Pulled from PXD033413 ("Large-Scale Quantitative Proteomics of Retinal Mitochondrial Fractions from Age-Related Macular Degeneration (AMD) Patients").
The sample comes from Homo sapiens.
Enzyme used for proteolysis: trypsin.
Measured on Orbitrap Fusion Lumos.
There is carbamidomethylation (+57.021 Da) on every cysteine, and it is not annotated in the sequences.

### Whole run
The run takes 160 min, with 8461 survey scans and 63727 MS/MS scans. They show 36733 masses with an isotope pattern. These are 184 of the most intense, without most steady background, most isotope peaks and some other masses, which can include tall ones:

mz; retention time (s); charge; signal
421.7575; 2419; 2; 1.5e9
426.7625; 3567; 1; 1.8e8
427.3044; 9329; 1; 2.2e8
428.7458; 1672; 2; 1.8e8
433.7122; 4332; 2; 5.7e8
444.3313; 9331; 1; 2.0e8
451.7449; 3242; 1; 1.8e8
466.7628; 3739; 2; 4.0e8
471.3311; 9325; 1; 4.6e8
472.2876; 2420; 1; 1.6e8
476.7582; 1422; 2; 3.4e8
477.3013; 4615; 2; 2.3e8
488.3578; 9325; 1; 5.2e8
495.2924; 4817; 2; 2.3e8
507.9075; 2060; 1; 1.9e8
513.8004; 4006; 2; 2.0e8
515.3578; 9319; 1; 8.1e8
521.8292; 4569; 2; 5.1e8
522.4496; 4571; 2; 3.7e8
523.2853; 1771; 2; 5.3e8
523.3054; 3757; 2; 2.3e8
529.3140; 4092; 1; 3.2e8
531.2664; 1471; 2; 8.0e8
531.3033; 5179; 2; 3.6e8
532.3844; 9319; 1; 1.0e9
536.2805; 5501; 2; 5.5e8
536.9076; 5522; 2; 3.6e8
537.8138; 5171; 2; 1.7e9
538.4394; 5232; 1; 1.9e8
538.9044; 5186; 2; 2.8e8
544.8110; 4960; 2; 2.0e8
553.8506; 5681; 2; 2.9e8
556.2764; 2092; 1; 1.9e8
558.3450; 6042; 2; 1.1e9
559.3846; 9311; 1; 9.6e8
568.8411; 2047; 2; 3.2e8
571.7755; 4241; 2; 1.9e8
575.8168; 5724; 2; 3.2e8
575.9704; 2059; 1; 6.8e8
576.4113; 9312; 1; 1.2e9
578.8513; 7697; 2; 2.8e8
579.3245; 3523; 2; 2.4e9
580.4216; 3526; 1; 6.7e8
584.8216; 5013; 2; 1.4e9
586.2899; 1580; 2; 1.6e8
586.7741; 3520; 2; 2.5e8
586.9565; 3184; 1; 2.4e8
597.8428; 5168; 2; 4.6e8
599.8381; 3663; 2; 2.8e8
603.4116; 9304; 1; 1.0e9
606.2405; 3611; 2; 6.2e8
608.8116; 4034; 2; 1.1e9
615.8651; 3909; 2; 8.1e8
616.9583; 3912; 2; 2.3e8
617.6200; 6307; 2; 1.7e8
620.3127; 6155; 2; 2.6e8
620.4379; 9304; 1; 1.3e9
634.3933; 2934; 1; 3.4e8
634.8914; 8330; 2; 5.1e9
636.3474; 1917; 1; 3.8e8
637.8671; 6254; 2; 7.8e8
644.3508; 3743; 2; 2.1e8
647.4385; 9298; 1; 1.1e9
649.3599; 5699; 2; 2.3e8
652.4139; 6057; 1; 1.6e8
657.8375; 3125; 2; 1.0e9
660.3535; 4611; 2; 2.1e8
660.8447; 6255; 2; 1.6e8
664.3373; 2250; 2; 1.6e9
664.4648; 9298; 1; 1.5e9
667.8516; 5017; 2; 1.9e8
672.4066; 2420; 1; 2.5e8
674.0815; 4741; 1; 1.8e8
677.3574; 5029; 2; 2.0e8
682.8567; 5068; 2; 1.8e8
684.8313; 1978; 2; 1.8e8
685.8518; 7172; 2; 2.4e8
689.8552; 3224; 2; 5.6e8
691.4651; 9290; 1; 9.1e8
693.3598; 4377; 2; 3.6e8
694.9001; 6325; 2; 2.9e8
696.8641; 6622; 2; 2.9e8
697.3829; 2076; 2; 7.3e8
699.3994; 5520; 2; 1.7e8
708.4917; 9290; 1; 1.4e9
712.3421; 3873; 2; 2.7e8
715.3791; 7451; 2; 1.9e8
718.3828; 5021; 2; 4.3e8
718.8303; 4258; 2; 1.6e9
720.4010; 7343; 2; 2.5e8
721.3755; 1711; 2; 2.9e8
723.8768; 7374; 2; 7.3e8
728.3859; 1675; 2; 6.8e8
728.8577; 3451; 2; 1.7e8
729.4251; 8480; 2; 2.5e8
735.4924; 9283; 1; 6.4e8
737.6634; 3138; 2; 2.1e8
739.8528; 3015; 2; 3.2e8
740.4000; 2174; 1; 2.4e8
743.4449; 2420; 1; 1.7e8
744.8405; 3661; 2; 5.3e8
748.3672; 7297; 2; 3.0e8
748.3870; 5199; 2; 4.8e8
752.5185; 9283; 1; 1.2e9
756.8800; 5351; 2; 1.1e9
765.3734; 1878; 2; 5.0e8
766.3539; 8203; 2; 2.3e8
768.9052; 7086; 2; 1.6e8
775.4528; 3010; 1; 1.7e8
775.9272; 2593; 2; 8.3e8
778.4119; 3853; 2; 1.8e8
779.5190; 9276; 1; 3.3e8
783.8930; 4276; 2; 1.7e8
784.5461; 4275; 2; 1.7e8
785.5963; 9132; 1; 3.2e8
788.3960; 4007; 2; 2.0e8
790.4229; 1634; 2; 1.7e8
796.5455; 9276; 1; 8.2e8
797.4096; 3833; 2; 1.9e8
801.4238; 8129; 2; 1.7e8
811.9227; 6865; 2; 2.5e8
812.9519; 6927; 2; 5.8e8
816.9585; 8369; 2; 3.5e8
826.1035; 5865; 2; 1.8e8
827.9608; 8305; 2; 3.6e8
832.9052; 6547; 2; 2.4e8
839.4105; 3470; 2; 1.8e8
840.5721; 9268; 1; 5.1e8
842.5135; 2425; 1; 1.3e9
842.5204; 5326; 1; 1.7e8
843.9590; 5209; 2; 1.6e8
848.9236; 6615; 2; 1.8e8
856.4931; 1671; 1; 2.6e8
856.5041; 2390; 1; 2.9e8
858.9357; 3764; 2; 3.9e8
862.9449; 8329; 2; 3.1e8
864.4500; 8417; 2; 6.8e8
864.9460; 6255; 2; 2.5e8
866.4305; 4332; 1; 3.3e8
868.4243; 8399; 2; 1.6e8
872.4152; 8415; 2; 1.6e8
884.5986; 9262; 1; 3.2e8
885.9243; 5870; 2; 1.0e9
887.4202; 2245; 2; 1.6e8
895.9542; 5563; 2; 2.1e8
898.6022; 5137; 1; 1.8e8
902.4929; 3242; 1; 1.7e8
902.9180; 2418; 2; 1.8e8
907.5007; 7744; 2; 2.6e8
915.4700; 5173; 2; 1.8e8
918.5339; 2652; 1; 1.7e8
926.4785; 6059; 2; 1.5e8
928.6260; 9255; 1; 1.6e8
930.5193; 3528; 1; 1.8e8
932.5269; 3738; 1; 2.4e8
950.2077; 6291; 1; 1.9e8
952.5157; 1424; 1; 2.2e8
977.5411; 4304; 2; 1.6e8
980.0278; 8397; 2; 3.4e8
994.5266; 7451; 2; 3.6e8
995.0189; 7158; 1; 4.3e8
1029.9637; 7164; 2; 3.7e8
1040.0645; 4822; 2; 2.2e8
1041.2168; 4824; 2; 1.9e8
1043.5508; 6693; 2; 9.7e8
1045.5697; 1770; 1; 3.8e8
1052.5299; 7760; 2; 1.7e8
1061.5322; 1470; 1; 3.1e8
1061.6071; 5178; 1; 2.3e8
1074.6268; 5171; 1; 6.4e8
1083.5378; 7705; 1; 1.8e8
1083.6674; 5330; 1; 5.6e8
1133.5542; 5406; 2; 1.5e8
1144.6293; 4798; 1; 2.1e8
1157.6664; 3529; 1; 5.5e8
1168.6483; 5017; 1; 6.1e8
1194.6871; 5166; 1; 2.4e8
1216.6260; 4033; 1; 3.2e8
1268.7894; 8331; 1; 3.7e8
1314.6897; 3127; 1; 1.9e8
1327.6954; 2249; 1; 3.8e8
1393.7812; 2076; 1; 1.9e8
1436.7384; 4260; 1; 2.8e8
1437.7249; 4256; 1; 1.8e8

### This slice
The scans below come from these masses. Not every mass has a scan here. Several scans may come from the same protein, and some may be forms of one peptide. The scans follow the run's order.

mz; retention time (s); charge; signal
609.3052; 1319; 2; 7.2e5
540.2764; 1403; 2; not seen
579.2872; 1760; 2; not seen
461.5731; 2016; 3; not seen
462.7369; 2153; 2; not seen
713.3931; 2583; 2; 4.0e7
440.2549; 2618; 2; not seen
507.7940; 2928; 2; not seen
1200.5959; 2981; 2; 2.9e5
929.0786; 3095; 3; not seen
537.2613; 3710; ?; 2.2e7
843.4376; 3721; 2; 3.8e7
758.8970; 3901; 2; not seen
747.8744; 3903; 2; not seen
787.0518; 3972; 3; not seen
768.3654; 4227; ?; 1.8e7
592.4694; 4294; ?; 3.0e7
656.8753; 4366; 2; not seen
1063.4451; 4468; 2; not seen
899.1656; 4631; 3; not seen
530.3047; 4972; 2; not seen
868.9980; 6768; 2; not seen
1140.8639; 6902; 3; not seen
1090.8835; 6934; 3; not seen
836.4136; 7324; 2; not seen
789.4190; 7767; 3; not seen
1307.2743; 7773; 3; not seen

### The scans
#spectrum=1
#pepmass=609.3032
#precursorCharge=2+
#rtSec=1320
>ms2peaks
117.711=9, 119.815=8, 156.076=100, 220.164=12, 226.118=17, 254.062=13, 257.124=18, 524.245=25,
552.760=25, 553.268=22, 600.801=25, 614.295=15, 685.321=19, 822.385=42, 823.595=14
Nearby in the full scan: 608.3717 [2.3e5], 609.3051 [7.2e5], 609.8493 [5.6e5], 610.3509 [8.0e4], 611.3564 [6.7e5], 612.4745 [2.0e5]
Sequences that fit: {"IGPQHAATNATH": 0.99}
From: Ras-related protein Rab-2A (RAB2A, P61019)
Explained peaks: y1 at 156.076 | int. PQ at 226.118 | y2 at 257.124 | y10^2 at 524.245 | y11^2 at 552.760 | precursor-17^2 at 600.801 | y6 at 614.295 | y7 at 685.321 | y8 at 822.385

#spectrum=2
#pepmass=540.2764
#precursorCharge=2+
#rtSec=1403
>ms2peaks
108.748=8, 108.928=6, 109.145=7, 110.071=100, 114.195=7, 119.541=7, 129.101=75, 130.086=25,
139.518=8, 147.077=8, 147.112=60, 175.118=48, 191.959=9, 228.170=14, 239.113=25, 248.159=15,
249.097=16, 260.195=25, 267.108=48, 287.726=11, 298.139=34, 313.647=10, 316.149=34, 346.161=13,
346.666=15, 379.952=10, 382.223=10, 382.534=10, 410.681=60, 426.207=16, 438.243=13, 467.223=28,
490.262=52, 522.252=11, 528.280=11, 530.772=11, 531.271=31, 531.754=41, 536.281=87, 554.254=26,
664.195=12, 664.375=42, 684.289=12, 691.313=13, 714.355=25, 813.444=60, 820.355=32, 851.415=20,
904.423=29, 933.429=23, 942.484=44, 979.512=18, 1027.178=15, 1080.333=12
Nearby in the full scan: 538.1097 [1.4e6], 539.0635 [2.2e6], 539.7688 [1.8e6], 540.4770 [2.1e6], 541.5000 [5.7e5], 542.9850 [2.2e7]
Sequences that fit: {"HESLSHELK": 0.99}
From: Retinol dehydrogenase 10 (RDH10, Q8IZV5)
Explained peaks: imm. H at 110.071 | y1-18 at 129.101 | y1-17 at 130.086 | y1 at 147.112 | a2 at 239.113 | b2-18 at 249.097 | y2 at 260.195 | b2 at 267.108 | b6^2 at 346.161 | b7^2 at 410.681 | b4 at 467.223 | precursor-18^2 at 531.271 | b5 at 554.254 | b6 at 691.313 | y7 at 813.444 | b7 at 820.355 | y8 at 942.484

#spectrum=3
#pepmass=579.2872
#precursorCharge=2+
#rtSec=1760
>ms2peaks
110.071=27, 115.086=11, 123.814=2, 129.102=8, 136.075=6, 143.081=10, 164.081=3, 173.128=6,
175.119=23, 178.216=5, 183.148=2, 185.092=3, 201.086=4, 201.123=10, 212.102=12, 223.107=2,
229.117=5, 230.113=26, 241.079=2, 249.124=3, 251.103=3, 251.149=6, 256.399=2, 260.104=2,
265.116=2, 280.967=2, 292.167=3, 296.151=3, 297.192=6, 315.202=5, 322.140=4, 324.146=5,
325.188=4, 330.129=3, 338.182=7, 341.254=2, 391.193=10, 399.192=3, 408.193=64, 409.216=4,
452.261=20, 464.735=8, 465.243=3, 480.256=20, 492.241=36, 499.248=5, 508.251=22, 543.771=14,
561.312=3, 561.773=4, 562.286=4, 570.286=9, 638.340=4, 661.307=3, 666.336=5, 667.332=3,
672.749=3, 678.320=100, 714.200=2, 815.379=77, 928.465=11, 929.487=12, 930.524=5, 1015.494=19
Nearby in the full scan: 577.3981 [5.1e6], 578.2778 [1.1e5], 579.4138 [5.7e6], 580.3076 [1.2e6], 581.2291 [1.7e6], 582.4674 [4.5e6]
Sequences that fit: {"AASLHWTSER": 0.99}
From: Succinate dehydrogenase [ubiquinone] cytochrome b small subunit, mitochondrial (SDHD, O14521)
Explained peaks: imm. H at 110.071 | a2 at 115.086 | b2 at 143.081 | int. SL-28 at 173.128 | y1 at 175.119 | int. SL at 201.123 | b3-18 at 212.102 | b3 at 230.113 | int. LH at 251.149 | int. HW-28 at 296.151 | int. HW at 324.146 | b4-18 at 325.188 | int. SLH at 338.182 | y3 at 391.193 | y6-18^2 at 399.192 | y6^2 at 408.193 | int. ASLH at 409.216 | a5 at 452.261 | y7^2 at 464.735 | b5 at 480.256 | y4 at 492.241 | y8-18^2 at 499.248 | y8^2 at 508.251 | y9^2 at 543.771 | precursor-18^2 at 570.286 | a6 at 638.340 | b6 at 666.336 | y5 at 678.320 | y6 at 815.379 | y7 at 928.465 | y8 at 1015.494

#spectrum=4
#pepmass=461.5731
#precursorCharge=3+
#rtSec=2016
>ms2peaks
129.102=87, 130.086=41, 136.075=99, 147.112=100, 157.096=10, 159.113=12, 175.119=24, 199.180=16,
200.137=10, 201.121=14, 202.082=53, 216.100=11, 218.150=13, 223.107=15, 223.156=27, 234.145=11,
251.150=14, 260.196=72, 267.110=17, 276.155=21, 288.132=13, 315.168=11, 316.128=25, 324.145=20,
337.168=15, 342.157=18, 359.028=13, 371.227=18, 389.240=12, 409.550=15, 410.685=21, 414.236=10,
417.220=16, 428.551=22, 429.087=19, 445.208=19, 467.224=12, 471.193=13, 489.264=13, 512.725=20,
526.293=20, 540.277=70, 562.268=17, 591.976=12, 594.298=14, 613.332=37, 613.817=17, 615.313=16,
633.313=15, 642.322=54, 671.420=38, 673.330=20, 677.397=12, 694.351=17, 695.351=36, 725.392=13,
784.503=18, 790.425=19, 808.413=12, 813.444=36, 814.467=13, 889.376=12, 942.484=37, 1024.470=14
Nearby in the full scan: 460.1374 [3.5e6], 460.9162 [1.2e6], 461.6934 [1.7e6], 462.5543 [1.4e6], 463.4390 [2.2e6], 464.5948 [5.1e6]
Compared with scan 2, the neutral mass is about 303.16 Da heavier. The peaks in common include scan 2's y1, y2, y7 and y8. Moved by the same mass, divided by the ion's charge: scan 2's b7^2 to 562.268 (b10^2 here).
Sequences that fit: {"VGFHESLSHELK": 0.99}
From: Retinol dehydrogenase 10 (RDH10, Q8IZV5)
Explained peaks: a2 at 129.102 | y1-17 at 130.086 | y1 at 147.112 | b2 at 157.096 | int. SL at 201.121 | y2 at 260.196 | int. HE at 267.110 | int. GFH at 342.157 | y3-18 at 371.227 | y3 at 389.240 | y11^3 at 428.551 | int. HESL at 467.224 | y4 at 526.293 | y9^2 at 540.277 | b10^2 at 562.268 | y5 at 613.332 | y10^2 at 613.817 | y11-18^2 at 633.313 | y11^2 at 642.322 | y7 at 813.444 | y8 at 942.484

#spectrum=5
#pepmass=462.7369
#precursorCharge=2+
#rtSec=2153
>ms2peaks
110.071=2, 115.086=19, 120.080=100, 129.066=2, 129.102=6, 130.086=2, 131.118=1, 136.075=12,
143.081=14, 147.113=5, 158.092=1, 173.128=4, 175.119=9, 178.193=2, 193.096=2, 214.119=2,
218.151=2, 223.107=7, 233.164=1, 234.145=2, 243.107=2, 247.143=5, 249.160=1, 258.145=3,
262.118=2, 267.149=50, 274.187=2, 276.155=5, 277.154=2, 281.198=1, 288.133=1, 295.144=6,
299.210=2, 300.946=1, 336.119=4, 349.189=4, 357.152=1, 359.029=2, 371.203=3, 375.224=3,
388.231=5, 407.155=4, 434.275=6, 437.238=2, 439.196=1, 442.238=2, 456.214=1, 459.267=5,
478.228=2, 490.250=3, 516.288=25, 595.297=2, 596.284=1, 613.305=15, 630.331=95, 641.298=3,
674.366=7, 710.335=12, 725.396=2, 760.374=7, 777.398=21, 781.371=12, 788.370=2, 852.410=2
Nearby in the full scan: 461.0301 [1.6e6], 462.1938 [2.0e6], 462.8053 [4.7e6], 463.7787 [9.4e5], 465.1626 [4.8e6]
Sequences that fit: {"FFNGANVR": 0.99}
From: ATP synthase F(1) complex subunit delta, mitochondrial (ATP5F1D, P30049)
Explained peaks: imm. F at 120.080 | int. GA at 129.066 | y1-17 at 158.092 | y1 at 175.119 | int. NV at 214.119 | int. NGA at 243.107 | int. FN at 262.118 | a2 at 267.149 | y2 at 274.187 | b2 at 295.144 | int. NGAN at 357.152 | y3-17 at 371.203 | y3 at 388.231 | y4-17 at 442.238 | y4 at 459.267 | y5 at 516.288 | y6-17 at 613.305 | y6 at 630.331 | y7-17 at 760.374 | y7 at 777.398

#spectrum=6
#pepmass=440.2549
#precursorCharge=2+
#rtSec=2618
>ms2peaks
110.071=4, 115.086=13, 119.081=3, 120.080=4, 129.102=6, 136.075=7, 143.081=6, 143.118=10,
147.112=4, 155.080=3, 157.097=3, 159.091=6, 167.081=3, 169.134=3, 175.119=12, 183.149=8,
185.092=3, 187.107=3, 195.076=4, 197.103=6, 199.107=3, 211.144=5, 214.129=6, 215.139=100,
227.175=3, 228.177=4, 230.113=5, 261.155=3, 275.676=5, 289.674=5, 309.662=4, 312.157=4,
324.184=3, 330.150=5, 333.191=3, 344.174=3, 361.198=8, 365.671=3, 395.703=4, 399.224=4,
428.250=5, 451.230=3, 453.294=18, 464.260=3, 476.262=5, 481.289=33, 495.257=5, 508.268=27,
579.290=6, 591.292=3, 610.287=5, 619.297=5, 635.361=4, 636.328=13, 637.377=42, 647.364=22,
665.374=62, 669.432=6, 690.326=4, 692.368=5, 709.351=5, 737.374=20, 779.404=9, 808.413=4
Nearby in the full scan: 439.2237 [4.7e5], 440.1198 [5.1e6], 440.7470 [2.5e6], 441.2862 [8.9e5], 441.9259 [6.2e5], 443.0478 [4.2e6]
Sequences that fit: {"GRPGLPSPV": 0.90}
From: Receptor for retinol uptake STRA6 (STRA6, Q9BX79)
Explained peaks: int. PG at 155.080 | int. PS-28 at 157.097 | int. PS-18 at 167.081 | int. LP-28 at 183.149 | int. PS at 185.092 | b2-17 at 197.103 | int. LP at 211.144 | b2 at 214.129 | y2 at 215.139 | b6^2 at 289.674 | b7-18^2 at 324.184 | b7^2 at 333.191 | y4 at 399.224 | a5 at 453.294 | b5-17 at 464.260 | b5 at 481.289 | a7 at 637.377 | b7-18 at 647.364 | b7 at 665.374

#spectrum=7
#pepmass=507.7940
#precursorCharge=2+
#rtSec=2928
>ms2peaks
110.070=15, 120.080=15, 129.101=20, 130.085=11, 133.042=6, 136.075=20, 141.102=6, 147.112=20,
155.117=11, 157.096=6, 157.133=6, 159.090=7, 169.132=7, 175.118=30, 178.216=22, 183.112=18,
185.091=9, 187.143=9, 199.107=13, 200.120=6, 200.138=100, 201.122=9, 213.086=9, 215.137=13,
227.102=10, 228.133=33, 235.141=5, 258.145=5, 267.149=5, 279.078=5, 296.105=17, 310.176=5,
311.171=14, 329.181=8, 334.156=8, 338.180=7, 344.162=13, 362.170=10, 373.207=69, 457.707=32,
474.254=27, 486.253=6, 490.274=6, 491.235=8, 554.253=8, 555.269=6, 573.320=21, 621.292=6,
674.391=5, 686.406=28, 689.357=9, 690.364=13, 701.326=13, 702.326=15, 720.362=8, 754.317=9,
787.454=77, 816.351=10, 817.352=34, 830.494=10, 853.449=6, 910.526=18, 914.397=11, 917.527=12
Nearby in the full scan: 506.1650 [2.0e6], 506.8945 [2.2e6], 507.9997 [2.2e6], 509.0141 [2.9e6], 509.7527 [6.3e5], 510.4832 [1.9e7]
Sequences that fit: {"NLTLVTPEK": 0.99}
From: Mitochondrial glutamate carrier 1 (SLC25A22, Q9H936) (or a close relative)
Explained peaks: y1-18 at 129.101 | y1-17 at 130.085 | y1 at 147.112 | int. VT-18 at 183.112 | int. LT-28 at 187.143 | int. TP at 199.107 | a2 at 200.138 | int. VT at 201.122 | int. LT at 215.137 | int. PE at 227.102 | b2 at 228.133 | y2-18 at 258.145 | b3-18 at 311.171 | b3 at 329.181 | y3 at 373.207 | y4 at 474.254 | y5 at 573.320 | y6 at 686.406 | y7 at 787.454

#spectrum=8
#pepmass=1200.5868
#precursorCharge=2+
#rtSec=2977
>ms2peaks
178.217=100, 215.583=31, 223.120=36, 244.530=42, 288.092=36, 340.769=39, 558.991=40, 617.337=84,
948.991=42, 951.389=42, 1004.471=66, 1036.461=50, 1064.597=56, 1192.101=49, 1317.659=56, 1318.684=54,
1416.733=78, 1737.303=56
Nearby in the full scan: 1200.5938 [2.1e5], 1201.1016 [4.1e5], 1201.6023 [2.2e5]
Sequences that fit: {"TTACYHHLVLTVGGSADSQNLR": 0.60}
From: Regulator of G-protein signaling 9-binding protein (RGS9BP, Q6ZS82), if the peptide is right
Explained peaks: y5 at 617.337 | y10 at 1004.471 | y13 at 1317.659 | y14 at 1416.733

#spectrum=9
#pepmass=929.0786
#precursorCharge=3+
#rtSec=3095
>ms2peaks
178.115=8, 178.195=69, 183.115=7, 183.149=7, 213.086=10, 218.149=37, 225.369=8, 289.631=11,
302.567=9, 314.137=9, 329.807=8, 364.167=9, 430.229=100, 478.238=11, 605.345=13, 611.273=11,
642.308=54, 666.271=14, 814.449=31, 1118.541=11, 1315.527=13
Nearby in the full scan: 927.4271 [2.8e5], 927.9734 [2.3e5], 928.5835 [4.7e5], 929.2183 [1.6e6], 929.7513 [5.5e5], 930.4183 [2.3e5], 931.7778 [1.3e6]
Sequences that fit: unassigned

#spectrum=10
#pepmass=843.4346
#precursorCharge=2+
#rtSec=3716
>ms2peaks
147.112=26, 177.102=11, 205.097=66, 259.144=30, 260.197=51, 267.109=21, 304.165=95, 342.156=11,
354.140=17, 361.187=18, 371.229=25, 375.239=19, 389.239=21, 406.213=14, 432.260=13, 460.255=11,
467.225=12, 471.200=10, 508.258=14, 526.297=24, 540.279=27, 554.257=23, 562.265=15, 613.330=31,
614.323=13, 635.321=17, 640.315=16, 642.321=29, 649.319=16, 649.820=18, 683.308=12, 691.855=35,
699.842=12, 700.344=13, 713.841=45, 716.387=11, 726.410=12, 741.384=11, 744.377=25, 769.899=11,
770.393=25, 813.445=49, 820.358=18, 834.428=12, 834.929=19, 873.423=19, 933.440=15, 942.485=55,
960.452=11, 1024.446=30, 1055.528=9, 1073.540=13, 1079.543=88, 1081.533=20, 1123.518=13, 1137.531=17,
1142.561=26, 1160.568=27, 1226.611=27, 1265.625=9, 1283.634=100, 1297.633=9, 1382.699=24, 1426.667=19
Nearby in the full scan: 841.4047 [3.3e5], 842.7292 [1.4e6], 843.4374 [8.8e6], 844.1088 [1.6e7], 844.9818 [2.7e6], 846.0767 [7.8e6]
Compared with scan 4, this peptide measures about 303.16 Da heavier. Recurring here: scan 4's y2, y3, y4, y5, y7, y8, y9^2 and y11^2. Moved by the same mass, divided by the ion's charge: that scan's b2 to 460.255 (b5 here), b10^2 to 713.841 (b13^2 here).
Sequences that fit: {"FGVVGFHESLSHELK": 0.99}
From: Retinol dehydrogenase 10 (RDH10, Q8IZV5)
Explained peaks: y1 at 147.112 | a2 at 177.102 | b2 at 205.097 | y2 at 260.197 | int. HE at 267.109 | b3 at 304.165 | int. GFH at 342.156 | int. HES at 354.140 | y3-18 at 371.229 | y3 at 389.239 | a5 at 432.260 | b5 at 460.255 | int. HESL at 467.225 | int. GFHE at 471.200 | y4 at 526.297 | y9^2 at 540.279 | y5 at 613.330 | b12-18^2 at 640.315 | y11^2 at 642.321 | b12^2 at 649.319 | b12^2 iso1 at 649.820 | y12^2 at 691.855 | b13^2 at 713.841 | a7 at 716.387 | y6 at 726.410 | y13^2 at 741.384 | b7 at 744.377 | y14^2 at 769.899 | y7 at 813.445 | precursor-18^2 at 834.428 | precursor-17^2 at 834.929 | b8 at 873.423 | y8 at 942.485 | b9 at 960.452 | b10-18 at 1055.528 | b10 at 1073.540 | y9 at 1079.543 | b11-18 at 1142.561 | b11 at 1160.568 | y10 at 1226.611 | y11-18 at 1265.625 | y11 at 1283.634 | b12 at 1297.633 | y12 at 1382.699 | b13 at 1426.667

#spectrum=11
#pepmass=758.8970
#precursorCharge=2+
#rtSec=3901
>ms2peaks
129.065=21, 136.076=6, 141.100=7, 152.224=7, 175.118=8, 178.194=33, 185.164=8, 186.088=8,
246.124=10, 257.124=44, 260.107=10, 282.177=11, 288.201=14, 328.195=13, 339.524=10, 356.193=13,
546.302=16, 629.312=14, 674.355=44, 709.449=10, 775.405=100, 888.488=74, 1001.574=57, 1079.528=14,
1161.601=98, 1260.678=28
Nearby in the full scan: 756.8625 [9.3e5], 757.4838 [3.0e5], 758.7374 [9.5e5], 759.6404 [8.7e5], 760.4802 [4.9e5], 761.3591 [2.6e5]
Sequences that fit: {"AGQVCLITGAGSGLGR": 0.99}
From: Retinol dehydrogenase 10 (RDH10, Q8IZV5)
Explained peaks: b2 at 129.065 | y1 at 175.118 | int. GQ at 186.088 | b3 at 257.124 | int. VC at 260.107 | y3-17 at 328.195 | b4 at 356.193 | y6 at 546.302 | b6 at 629.312 | y8 at 674.355 | y9 at 775.405 | y10 at 888.488 | y11 at 1001.574 | y12 at 1161.601 | y13 at 1260.678

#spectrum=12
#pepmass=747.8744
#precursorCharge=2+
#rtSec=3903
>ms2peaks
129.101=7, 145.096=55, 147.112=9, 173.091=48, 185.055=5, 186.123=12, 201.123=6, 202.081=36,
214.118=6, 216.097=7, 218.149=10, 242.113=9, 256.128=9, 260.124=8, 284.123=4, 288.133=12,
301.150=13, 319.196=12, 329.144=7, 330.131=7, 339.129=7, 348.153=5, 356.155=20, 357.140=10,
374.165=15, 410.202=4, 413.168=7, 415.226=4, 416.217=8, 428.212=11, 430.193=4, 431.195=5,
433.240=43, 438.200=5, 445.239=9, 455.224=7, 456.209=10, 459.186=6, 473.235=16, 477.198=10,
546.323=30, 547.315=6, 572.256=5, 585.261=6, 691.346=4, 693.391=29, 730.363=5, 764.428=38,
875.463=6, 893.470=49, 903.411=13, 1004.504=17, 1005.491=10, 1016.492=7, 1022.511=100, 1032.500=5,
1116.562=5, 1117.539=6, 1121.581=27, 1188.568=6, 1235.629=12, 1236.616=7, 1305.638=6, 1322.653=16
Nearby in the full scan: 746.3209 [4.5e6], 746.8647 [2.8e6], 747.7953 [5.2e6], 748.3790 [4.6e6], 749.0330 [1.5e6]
Sequences that fit: {"TASNVEEAFINTAK": 0.99}
From: Ras-related protein Rab-2A (RAB2A, P61019)
Explained peaks: y1-18 at 129.101 | a2 at 145.096 | y1 at 147.112 | b2 at 173.091 | int. NV-28 at 186.123 | y2-17 at 201.123 | int. SN at 202.081 | int. NV at 214.118 | int. NT at 216.097 | y2 at 218.149 | b3-18 at 242.113 | b3 at 260.124 | int. SNV at 301.150 | y3 at 319.196 | int. EEA at 330.131 | int. EAF at 348.153 | b4-18 at 356.155 | b4-17 at 357.140 | b4 at 374.165 | y4-18 at 415.226 | y4-17 at 416.217 | int. SNVE at 430.193 | y4 at 433.240 | a5 at 445.239 | b5-18 at 455.224 | b5-17 at 456.209 | b5 at 473.235 | int. EEAF at 477.198 | y5 at 546.323 | y6 at 693.391 | y7 at 764.428 | y8-18 at 875.463 | y8 at 893.470 | y9-18 at 1004.504 | y9-17 at 1005.491 | y9 at 1022.511 | y10 at 1121.581 | y11 at 1235.629 | y12-17 at 1305.638 | y12 at 1322.653

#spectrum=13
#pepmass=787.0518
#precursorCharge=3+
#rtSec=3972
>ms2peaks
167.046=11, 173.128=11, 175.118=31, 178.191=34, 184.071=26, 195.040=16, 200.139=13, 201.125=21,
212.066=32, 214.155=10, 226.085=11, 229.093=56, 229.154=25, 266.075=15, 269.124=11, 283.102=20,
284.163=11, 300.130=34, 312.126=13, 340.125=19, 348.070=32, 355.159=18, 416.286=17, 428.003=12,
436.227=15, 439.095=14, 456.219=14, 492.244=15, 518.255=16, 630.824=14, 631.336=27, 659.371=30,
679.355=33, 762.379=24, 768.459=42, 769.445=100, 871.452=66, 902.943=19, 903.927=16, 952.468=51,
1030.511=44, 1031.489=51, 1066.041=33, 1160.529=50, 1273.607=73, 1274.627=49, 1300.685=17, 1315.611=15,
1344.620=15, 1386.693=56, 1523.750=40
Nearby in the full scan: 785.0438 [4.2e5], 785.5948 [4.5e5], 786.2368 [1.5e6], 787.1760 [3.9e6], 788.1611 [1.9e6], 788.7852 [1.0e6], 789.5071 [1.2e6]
Sequences that fit: {"NNAGVVSGHHLLECPDELIER": 0.99}
From: Retinol dehydrogenase 10 (RDH10, Q8IZV5)
Explained peaks: y1 at 175.118 | b2-17 at 212.066 | b2 at 229.093 | b3-17 at 283.102 | b3 at 300.130 | b4-17 at 340.125 | y7^2 at 436.227 | b5 at 456.219 | y5 at 659.371 | y12^2 at 762.379 | y7 at 871.452 | y15^2 at 902.943 | y16^2 at 952.468 | y18^2 at 1030.511 | y8 at 1031.489 | y19^2 at 1066.041 | y9 at 1160.529 | y10 at 1273.607 | y11 at 1386.693 | y12 at 1523.750

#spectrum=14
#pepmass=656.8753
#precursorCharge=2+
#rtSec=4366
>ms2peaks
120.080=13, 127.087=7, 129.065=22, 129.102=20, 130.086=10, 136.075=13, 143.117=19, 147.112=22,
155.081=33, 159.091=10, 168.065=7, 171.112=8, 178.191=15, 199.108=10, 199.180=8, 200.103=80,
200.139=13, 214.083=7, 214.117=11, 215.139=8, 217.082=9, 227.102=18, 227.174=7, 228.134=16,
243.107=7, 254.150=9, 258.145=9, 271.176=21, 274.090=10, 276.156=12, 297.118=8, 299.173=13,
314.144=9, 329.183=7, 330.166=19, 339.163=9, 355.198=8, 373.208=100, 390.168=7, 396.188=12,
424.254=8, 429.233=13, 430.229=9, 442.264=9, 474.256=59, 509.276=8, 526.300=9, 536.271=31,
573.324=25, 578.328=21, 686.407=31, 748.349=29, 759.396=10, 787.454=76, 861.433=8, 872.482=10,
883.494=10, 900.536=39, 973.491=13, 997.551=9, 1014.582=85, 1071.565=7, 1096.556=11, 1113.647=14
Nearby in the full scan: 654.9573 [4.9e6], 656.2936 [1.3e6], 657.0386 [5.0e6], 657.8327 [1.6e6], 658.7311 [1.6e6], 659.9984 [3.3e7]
Relative to scan 7, the neutral mass is about 298.16 Da heavier. Recurring here: that scan's y1, y3, y4, y5, y6 and y7. Shifted by that mass: that scan's b2 to 526.300 (b6 here).
Sequences that fit: {"GAAVNLTLVTPEK": 0.99}
From: Mitochondrial glutamate carrier 1 (SLC25A22, Q9H936) (or a close relative)
Explained peaks: b2 at 129.065 | y1-18 at 129.102 | y1-17 at 130.086 | int. AV-28 at 143.117 | y1 at 147.112 | int. AV at 171.112 | int. TP at 199.108 | b3 at 200.103 | int. NL-28 at 200.139 | int. VN at 214.117 | int. LT at 215.139 | int. PE at 227.102 | int. NL at 228.134 | y2-18 at 258.145 | a4 at 271.176 | y2 at 276.156 | b4 at 299.173 | int. NLT at 329.183 | y3-18 at 355.198 | y3 at 373.208 | b5-17 at 396.188 | y8-17^2 at 442.264 | y4 at 474.256 | b6-17 at 509.276 | b6 at 526.300 | y5 at 573.324 | y6 at 686.407 | y7 at 787.454 | y8 at 900.536 | y9-17 at 997.551 | y9 at 1014.582 | y10 at 1113.647

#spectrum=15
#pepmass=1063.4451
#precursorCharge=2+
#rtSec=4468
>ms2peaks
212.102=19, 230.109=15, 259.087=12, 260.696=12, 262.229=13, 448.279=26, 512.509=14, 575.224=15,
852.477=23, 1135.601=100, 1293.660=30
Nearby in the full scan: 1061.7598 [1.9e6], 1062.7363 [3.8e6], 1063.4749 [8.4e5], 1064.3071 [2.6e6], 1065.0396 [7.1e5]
Sequences that fit: {"SEEMDM[Oxidation]DHIMTWATDVAK": 0.20, "SEEM[Oxidation]DMDHIMTWATDVAK": 0.20, "SEEMDMDHIM[Oxidation]TWATDVAK": 0.20}
From: Isoform ZAKbeta of Mitogen-activated protein kinase kinase kinase 20 (MAP3K20, Q9NYL2-2) (or a close relative), if the peptide is right
Explained peaks for the first candidate: y10 at 1135.601

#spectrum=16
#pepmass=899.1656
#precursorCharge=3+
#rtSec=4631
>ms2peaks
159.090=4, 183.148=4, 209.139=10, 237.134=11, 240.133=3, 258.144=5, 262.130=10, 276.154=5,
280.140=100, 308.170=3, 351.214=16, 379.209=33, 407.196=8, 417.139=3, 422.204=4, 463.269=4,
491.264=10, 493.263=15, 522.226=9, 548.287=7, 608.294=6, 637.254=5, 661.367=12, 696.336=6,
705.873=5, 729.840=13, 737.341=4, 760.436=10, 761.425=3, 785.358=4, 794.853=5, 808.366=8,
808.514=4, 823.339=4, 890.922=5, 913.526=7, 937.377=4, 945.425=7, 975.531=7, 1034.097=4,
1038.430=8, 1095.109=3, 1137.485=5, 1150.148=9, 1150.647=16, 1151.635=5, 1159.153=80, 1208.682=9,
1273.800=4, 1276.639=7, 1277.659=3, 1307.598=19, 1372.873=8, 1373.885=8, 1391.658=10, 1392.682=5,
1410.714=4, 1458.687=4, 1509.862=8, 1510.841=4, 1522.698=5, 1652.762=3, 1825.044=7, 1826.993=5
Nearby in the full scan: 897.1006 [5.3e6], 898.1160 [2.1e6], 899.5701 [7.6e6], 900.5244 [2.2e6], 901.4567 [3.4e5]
Sequences that fit: {"AAHVPTLQVLRPGLVVVHAEDGTTSK": 0.90}
From: ATP synthase F(1) complex subunit delta, mitochondrial (ATP5F1D, P30049)
Explained peaks: int. HV-28 at 209.139 | int. HV at 237.134 | b3-18 at 262.130 | b3 at 280.140 | int. AHV at 308.170 | a4 at 351.214 | b4 at 379.209 | y5 at 493.263 | y6 at 608.294 | y7 at 737.341 | y8 at 808.366 | y9 at 945.425 | y22-18^2 at 1150.148 | y22-17^2 at 1150.647 | y22^2 at 1159.153 | y23^2 at 1208.682

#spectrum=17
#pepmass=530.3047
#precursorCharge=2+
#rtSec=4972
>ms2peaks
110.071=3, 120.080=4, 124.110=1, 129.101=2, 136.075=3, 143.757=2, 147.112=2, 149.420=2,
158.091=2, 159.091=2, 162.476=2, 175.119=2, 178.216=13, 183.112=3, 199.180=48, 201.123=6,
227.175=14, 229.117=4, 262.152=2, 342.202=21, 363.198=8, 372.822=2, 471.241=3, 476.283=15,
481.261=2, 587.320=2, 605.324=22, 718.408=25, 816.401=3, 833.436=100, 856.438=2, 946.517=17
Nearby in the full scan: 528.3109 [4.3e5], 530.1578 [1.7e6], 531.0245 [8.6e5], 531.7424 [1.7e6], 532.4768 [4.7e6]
Sequences that fit: {"LLDLELTSR": 0.99}
From: Small ribosomal subunit protein bS1m (MRPS28, Q9Y2Q9)
Explained peaks: y1-17 at 158.091 | y1 at 175.119 | a2 at 199.180 | int. LD-28 at 201.123 | b2 at 227.175 | int. LD at 229.117 | y2 at 262.152 | b3 at 342.202 | y3 at 363.198 | int. LDLE at 471.241 | y4 at 476.283 | y5-18 at 587.320 | y5 at 605.324 | y6 at 718.408 | y7-17 at 816.401 | y7 at 833.436 | y8 at 946.517

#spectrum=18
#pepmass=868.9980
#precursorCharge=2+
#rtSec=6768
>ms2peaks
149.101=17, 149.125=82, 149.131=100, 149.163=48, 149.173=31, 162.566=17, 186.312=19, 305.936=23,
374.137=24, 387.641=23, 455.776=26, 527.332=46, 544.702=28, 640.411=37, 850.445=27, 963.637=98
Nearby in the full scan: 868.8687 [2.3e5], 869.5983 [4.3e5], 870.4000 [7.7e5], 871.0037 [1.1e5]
Sequences that fit: {"LTEQSNTPLLLPLAAR": 0.60}
From: Isoform ZAKbeta of Mitogen-activated protein kinase kinase kinase 20 (MAP3K20, Q9NYL2-2), if the peptide is right
Explained peaks: y5 at 527.332 | y6 at 640.411 | y9 at 963.637

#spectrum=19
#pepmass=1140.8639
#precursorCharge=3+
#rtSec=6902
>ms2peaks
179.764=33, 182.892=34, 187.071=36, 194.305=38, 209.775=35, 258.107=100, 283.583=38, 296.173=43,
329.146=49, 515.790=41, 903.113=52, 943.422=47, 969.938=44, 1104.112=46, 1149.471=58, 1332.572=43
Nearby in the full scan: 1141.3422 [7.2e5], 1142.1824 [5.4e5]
Sequences that fit: {"DAAALQAGNGEEEILPHCNLQVFTYTCDVGK": 0.60}
From: Retinol dehydrogenase 10 (RDH10, Q8IZV5), if the peptide is right
Explained peaks: b2 at 187.071 | b3 at 258.107 | b4 at 329.146 | y8 at 943.422 | y16^2 at 969.938

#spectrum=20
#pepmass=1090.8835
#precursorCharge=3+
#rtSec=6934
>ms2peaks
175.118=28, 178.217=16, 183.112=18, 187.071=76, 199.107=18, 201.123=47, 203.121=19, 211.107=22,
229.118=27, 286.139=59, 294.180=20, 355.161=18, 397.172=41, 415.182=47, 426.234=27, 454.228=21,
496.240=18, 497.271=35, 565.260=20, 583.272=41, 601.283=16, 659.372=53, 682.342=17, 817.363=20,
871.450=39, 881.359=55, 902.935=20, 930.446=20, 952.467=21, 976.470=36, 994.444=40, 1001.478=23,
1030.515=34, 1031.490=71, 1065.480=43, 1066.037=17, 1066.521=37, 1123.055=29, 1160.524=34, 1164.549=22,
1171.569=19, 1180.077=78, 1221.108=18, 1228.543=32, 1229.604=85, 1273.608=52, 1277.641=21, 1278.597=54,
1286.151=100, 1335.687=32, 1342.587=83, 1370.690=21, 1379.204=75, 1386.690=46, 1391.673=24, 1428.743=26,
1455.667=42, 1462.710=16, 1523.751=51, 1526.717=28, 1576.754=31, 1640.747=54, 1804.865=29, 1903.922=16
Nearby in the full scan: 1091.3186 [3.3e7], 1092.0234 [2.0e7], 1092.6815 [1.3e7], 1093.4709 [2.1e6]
Against scan 13, this peptide measures about 911.50 Da heavier. Shared peaks include scan 13's y9, y10, y11, y12, y15^2, y16^2, y18^2 and y19^2.
Sequences that fit: {"EVGEVSVLVNNAGVVSGHHLLECPDELIER": 0.99}
From: Retinol dehydrogenase 10 (RDH10, Q8IZV5)
Explained peaks: y1 at 175.118 | int. GE at 187.071 | a2 at 201.123 | b2-18 at 211.107 | b2 at 229.118 | b3 at 286.139 | b4-18 at 397.172 | b4 at 415.182 | b5-18 at 496.240 | b6-18 at 583.272 | b6 at 601.283 | y5 at 659.372 | b7-18 at 682.342 | y7 at 871.450 | y15^2 at 902.935 | y16^2 at 952.467 | y18^2 at 1030.515 | y8 at 1031.490 | y19^2 at 1066.037 | y20^2 at 1123.055 | y9 at 1160.524 | y21-17^2 at 1171.569 | y21^2 at 1180.077 | y22^2 at 1229.604 | y10 at 1273.608 | y23-17^2 at 1277.641 | y23^2 at 1286.151 | y24^2 at 1335.687 | y25-17^2 at 1370.690 | y25^2 at 1379.204 | y11 at 1386.690 | y26^2 at 1428.743 | y12 at 1523.751 | y15 at 1804.865 | y16 at 1903.922
Probable co-eluting peptide: MVPTINAINYALGNEM[Oxidation]VCR [z=2] - y7 at 881.359 | y8 at 994.444 | y9 at 1065.480 | y10 at 1228.543 | y11 at 1342.587 | y12 at 1455.667 | y13 at 1526.717 | y14 at 1640.747

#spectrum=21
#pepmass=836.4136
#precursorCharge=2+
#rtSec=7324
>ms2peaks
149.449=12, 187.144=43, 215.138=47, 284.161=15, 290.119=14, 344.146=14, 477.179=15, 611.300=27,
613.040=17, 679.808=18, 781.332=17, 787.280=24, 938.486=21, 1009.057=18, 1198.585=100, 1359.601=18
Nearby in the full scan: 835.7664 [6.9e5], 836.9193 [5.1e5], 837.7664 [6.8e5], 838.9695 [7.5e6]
Sequences that fit: {"TLVCPYLVDTGMFR": 0.90}
From: Retinol dehydrogenase 10 (RDH10, Q8IZV5)
Explained peaks: a2 at 187.144 | b2 at 215.138 | int. TGM at 290.119 | y5 at 611.300 | y11^2 at 679.808 | y8 at 938.486 | y10 at 1198.585

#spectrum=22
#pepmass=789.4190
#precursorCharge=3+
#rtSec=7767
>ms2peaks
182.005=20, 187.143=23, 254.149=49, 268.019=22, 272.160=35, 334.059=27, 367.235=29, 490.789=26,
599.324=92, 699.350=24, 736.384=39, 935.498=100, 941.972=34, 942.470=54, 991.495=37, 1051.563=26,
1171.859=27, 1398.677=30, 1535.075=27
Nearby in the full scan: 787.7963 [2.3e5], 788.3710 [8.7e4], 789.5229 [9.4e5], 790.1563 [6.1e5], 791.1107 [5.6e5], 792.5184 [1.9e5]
Sequences that fit: {"GLTIVGSVLEGTFLENHPQAQR": 0.90}
From: Solute carrier family 12 member 5 (SLC12A5, Q9H2X9)
Explained peaks: b3-18 at 254.149 | b3 at 272.160 | b4-18 at 367.235 | y5 at 599.324 | y12^2 at 699.350 | y6 at 736.384 | y17^2 at 941.972 | y17^2 iso1 at 942.470

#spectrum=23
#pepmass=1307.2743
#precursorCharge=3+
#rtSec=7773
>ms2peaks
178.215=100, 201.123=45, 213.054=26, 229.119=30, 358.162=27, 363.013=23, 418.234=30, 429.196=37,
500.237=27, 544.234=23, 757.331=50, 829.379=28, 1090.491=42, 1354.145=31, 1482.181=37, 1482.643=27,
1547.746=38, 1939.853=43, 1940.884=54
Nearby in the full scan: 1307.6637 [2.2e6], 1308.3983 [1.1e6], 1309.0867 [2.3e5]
Sequences that fit: {"DLEAADAAALQAGNGEEEILPHCNLQVFTYTCDVGK": 0.60}
From: Retinol dehydrogenase 10 (RDH10, Q8IZV5), if the peptide is right
Explained peaks: a2 at 201.123 | b2 at 229.119 | b3 at 358.162 | y4 at 418.234 | b4 at 429.196 | b5 at 500.237 | b8 at 757.331 | y9 at 1090.491

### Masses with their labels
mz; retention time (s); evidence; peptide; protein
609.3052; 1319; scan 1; IGPQHAATNATH; RAB2A
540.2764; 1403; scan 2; HESLSHELK; RDH10
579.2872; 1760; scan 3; AASLHWTSER; SDHD
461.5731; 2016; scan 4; VGFHESLSHELK; RDH10
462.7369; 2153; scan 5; FFNGANVR; ATP5F1D
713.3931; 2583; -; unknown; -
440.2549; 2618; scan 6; GRPGLPSPV; STRA6
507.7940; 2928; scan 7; NLTLVTPEK; SLC25A22 (or a close relative)
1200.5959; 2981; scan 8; TTACYHHLVLTVGGSADSQNLR (uncertain); RGS9BP, if the peptide is right
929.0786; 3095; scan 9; unknown; -
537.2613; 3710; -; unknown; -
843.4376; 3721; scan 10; FGVVGFHESLSHELK; RDH10
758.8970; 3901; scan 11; AGQVCLITGAGSGLGR; RDH10
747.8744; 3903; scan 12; TASNVEEAFINTAK; RAB2A
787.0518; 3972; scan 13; NNAGVVSGHHLLECPDELIER; RDH10
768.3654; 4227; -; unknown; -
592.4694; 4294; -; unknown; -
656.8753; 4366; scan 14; GAAVNLTLVTPEK; SLC25A22 (or a close relative)
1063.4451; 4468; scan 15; SEEMDM[Oxidation]DHIMTWATDVAK (only a guess); MAP3K20 (or a close relative), if the peptide is right
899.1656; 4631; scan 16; AAHVPTLQVLRPGLVVVHAEDGTTSK; ATP5F1D
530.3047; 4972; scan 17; LLDLELTSR; MRPS28
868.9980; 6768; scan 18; LTEQSNTPLLLPLAAR (uncertain); MAP3K20, if the peptide is right
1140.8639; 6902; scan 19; DAAALQAGNGEEEILPHCNLQVFTYTCDVGK (uncertain); RDH10, if the peptide is right
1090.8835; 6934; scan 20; EVGEVSVLVNNAGVVSGHHLLECPDELIER; RDH10
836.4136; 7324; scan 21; TLVCPYLVDTGMFR; RDH10
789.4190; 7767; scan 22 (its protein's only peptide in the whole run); GLTIVGSVLEGTFLENHPQAQR; SLC12A5 (rests on one peptide)
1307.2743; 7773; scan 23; DLEAADAAALQAGNGEEEILPHCNLQVFTYTCDVGK (uncertain); RDH10, if the peptide is right

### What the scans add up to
- Scans 1 and 12: 2 peptides of Ras-related protein Rab-2A (RAB2A, P61019). These scans cover residues 152-165 and 187-198 of its 212 residues.
- Scans 2, 4, 10, 11, 13, 20 and 21: 7 peptides of Retinol dehydrogenase 10 (RDH10, Q8IZV5). These scans cover residues 35-50, 135-164, 215-229 and 239-252 of its 341 residues. Scans 19 and 23 may belong here too.
- Scans 5 and 16: 2 peptides of ATP synthase F(1) complex subunit delta, mitochondrial (ATP5F1D, P30049). These scans cover residues 49-56 and 71-96 of its 168 residues.
- Scans 7 and 14: 2 peptides of Mitochondrial glutamate carrier 1 (SLC25A22, Q9H936). These scans cover residues 68-80 of its 323 residues. Each could also come from a close relative.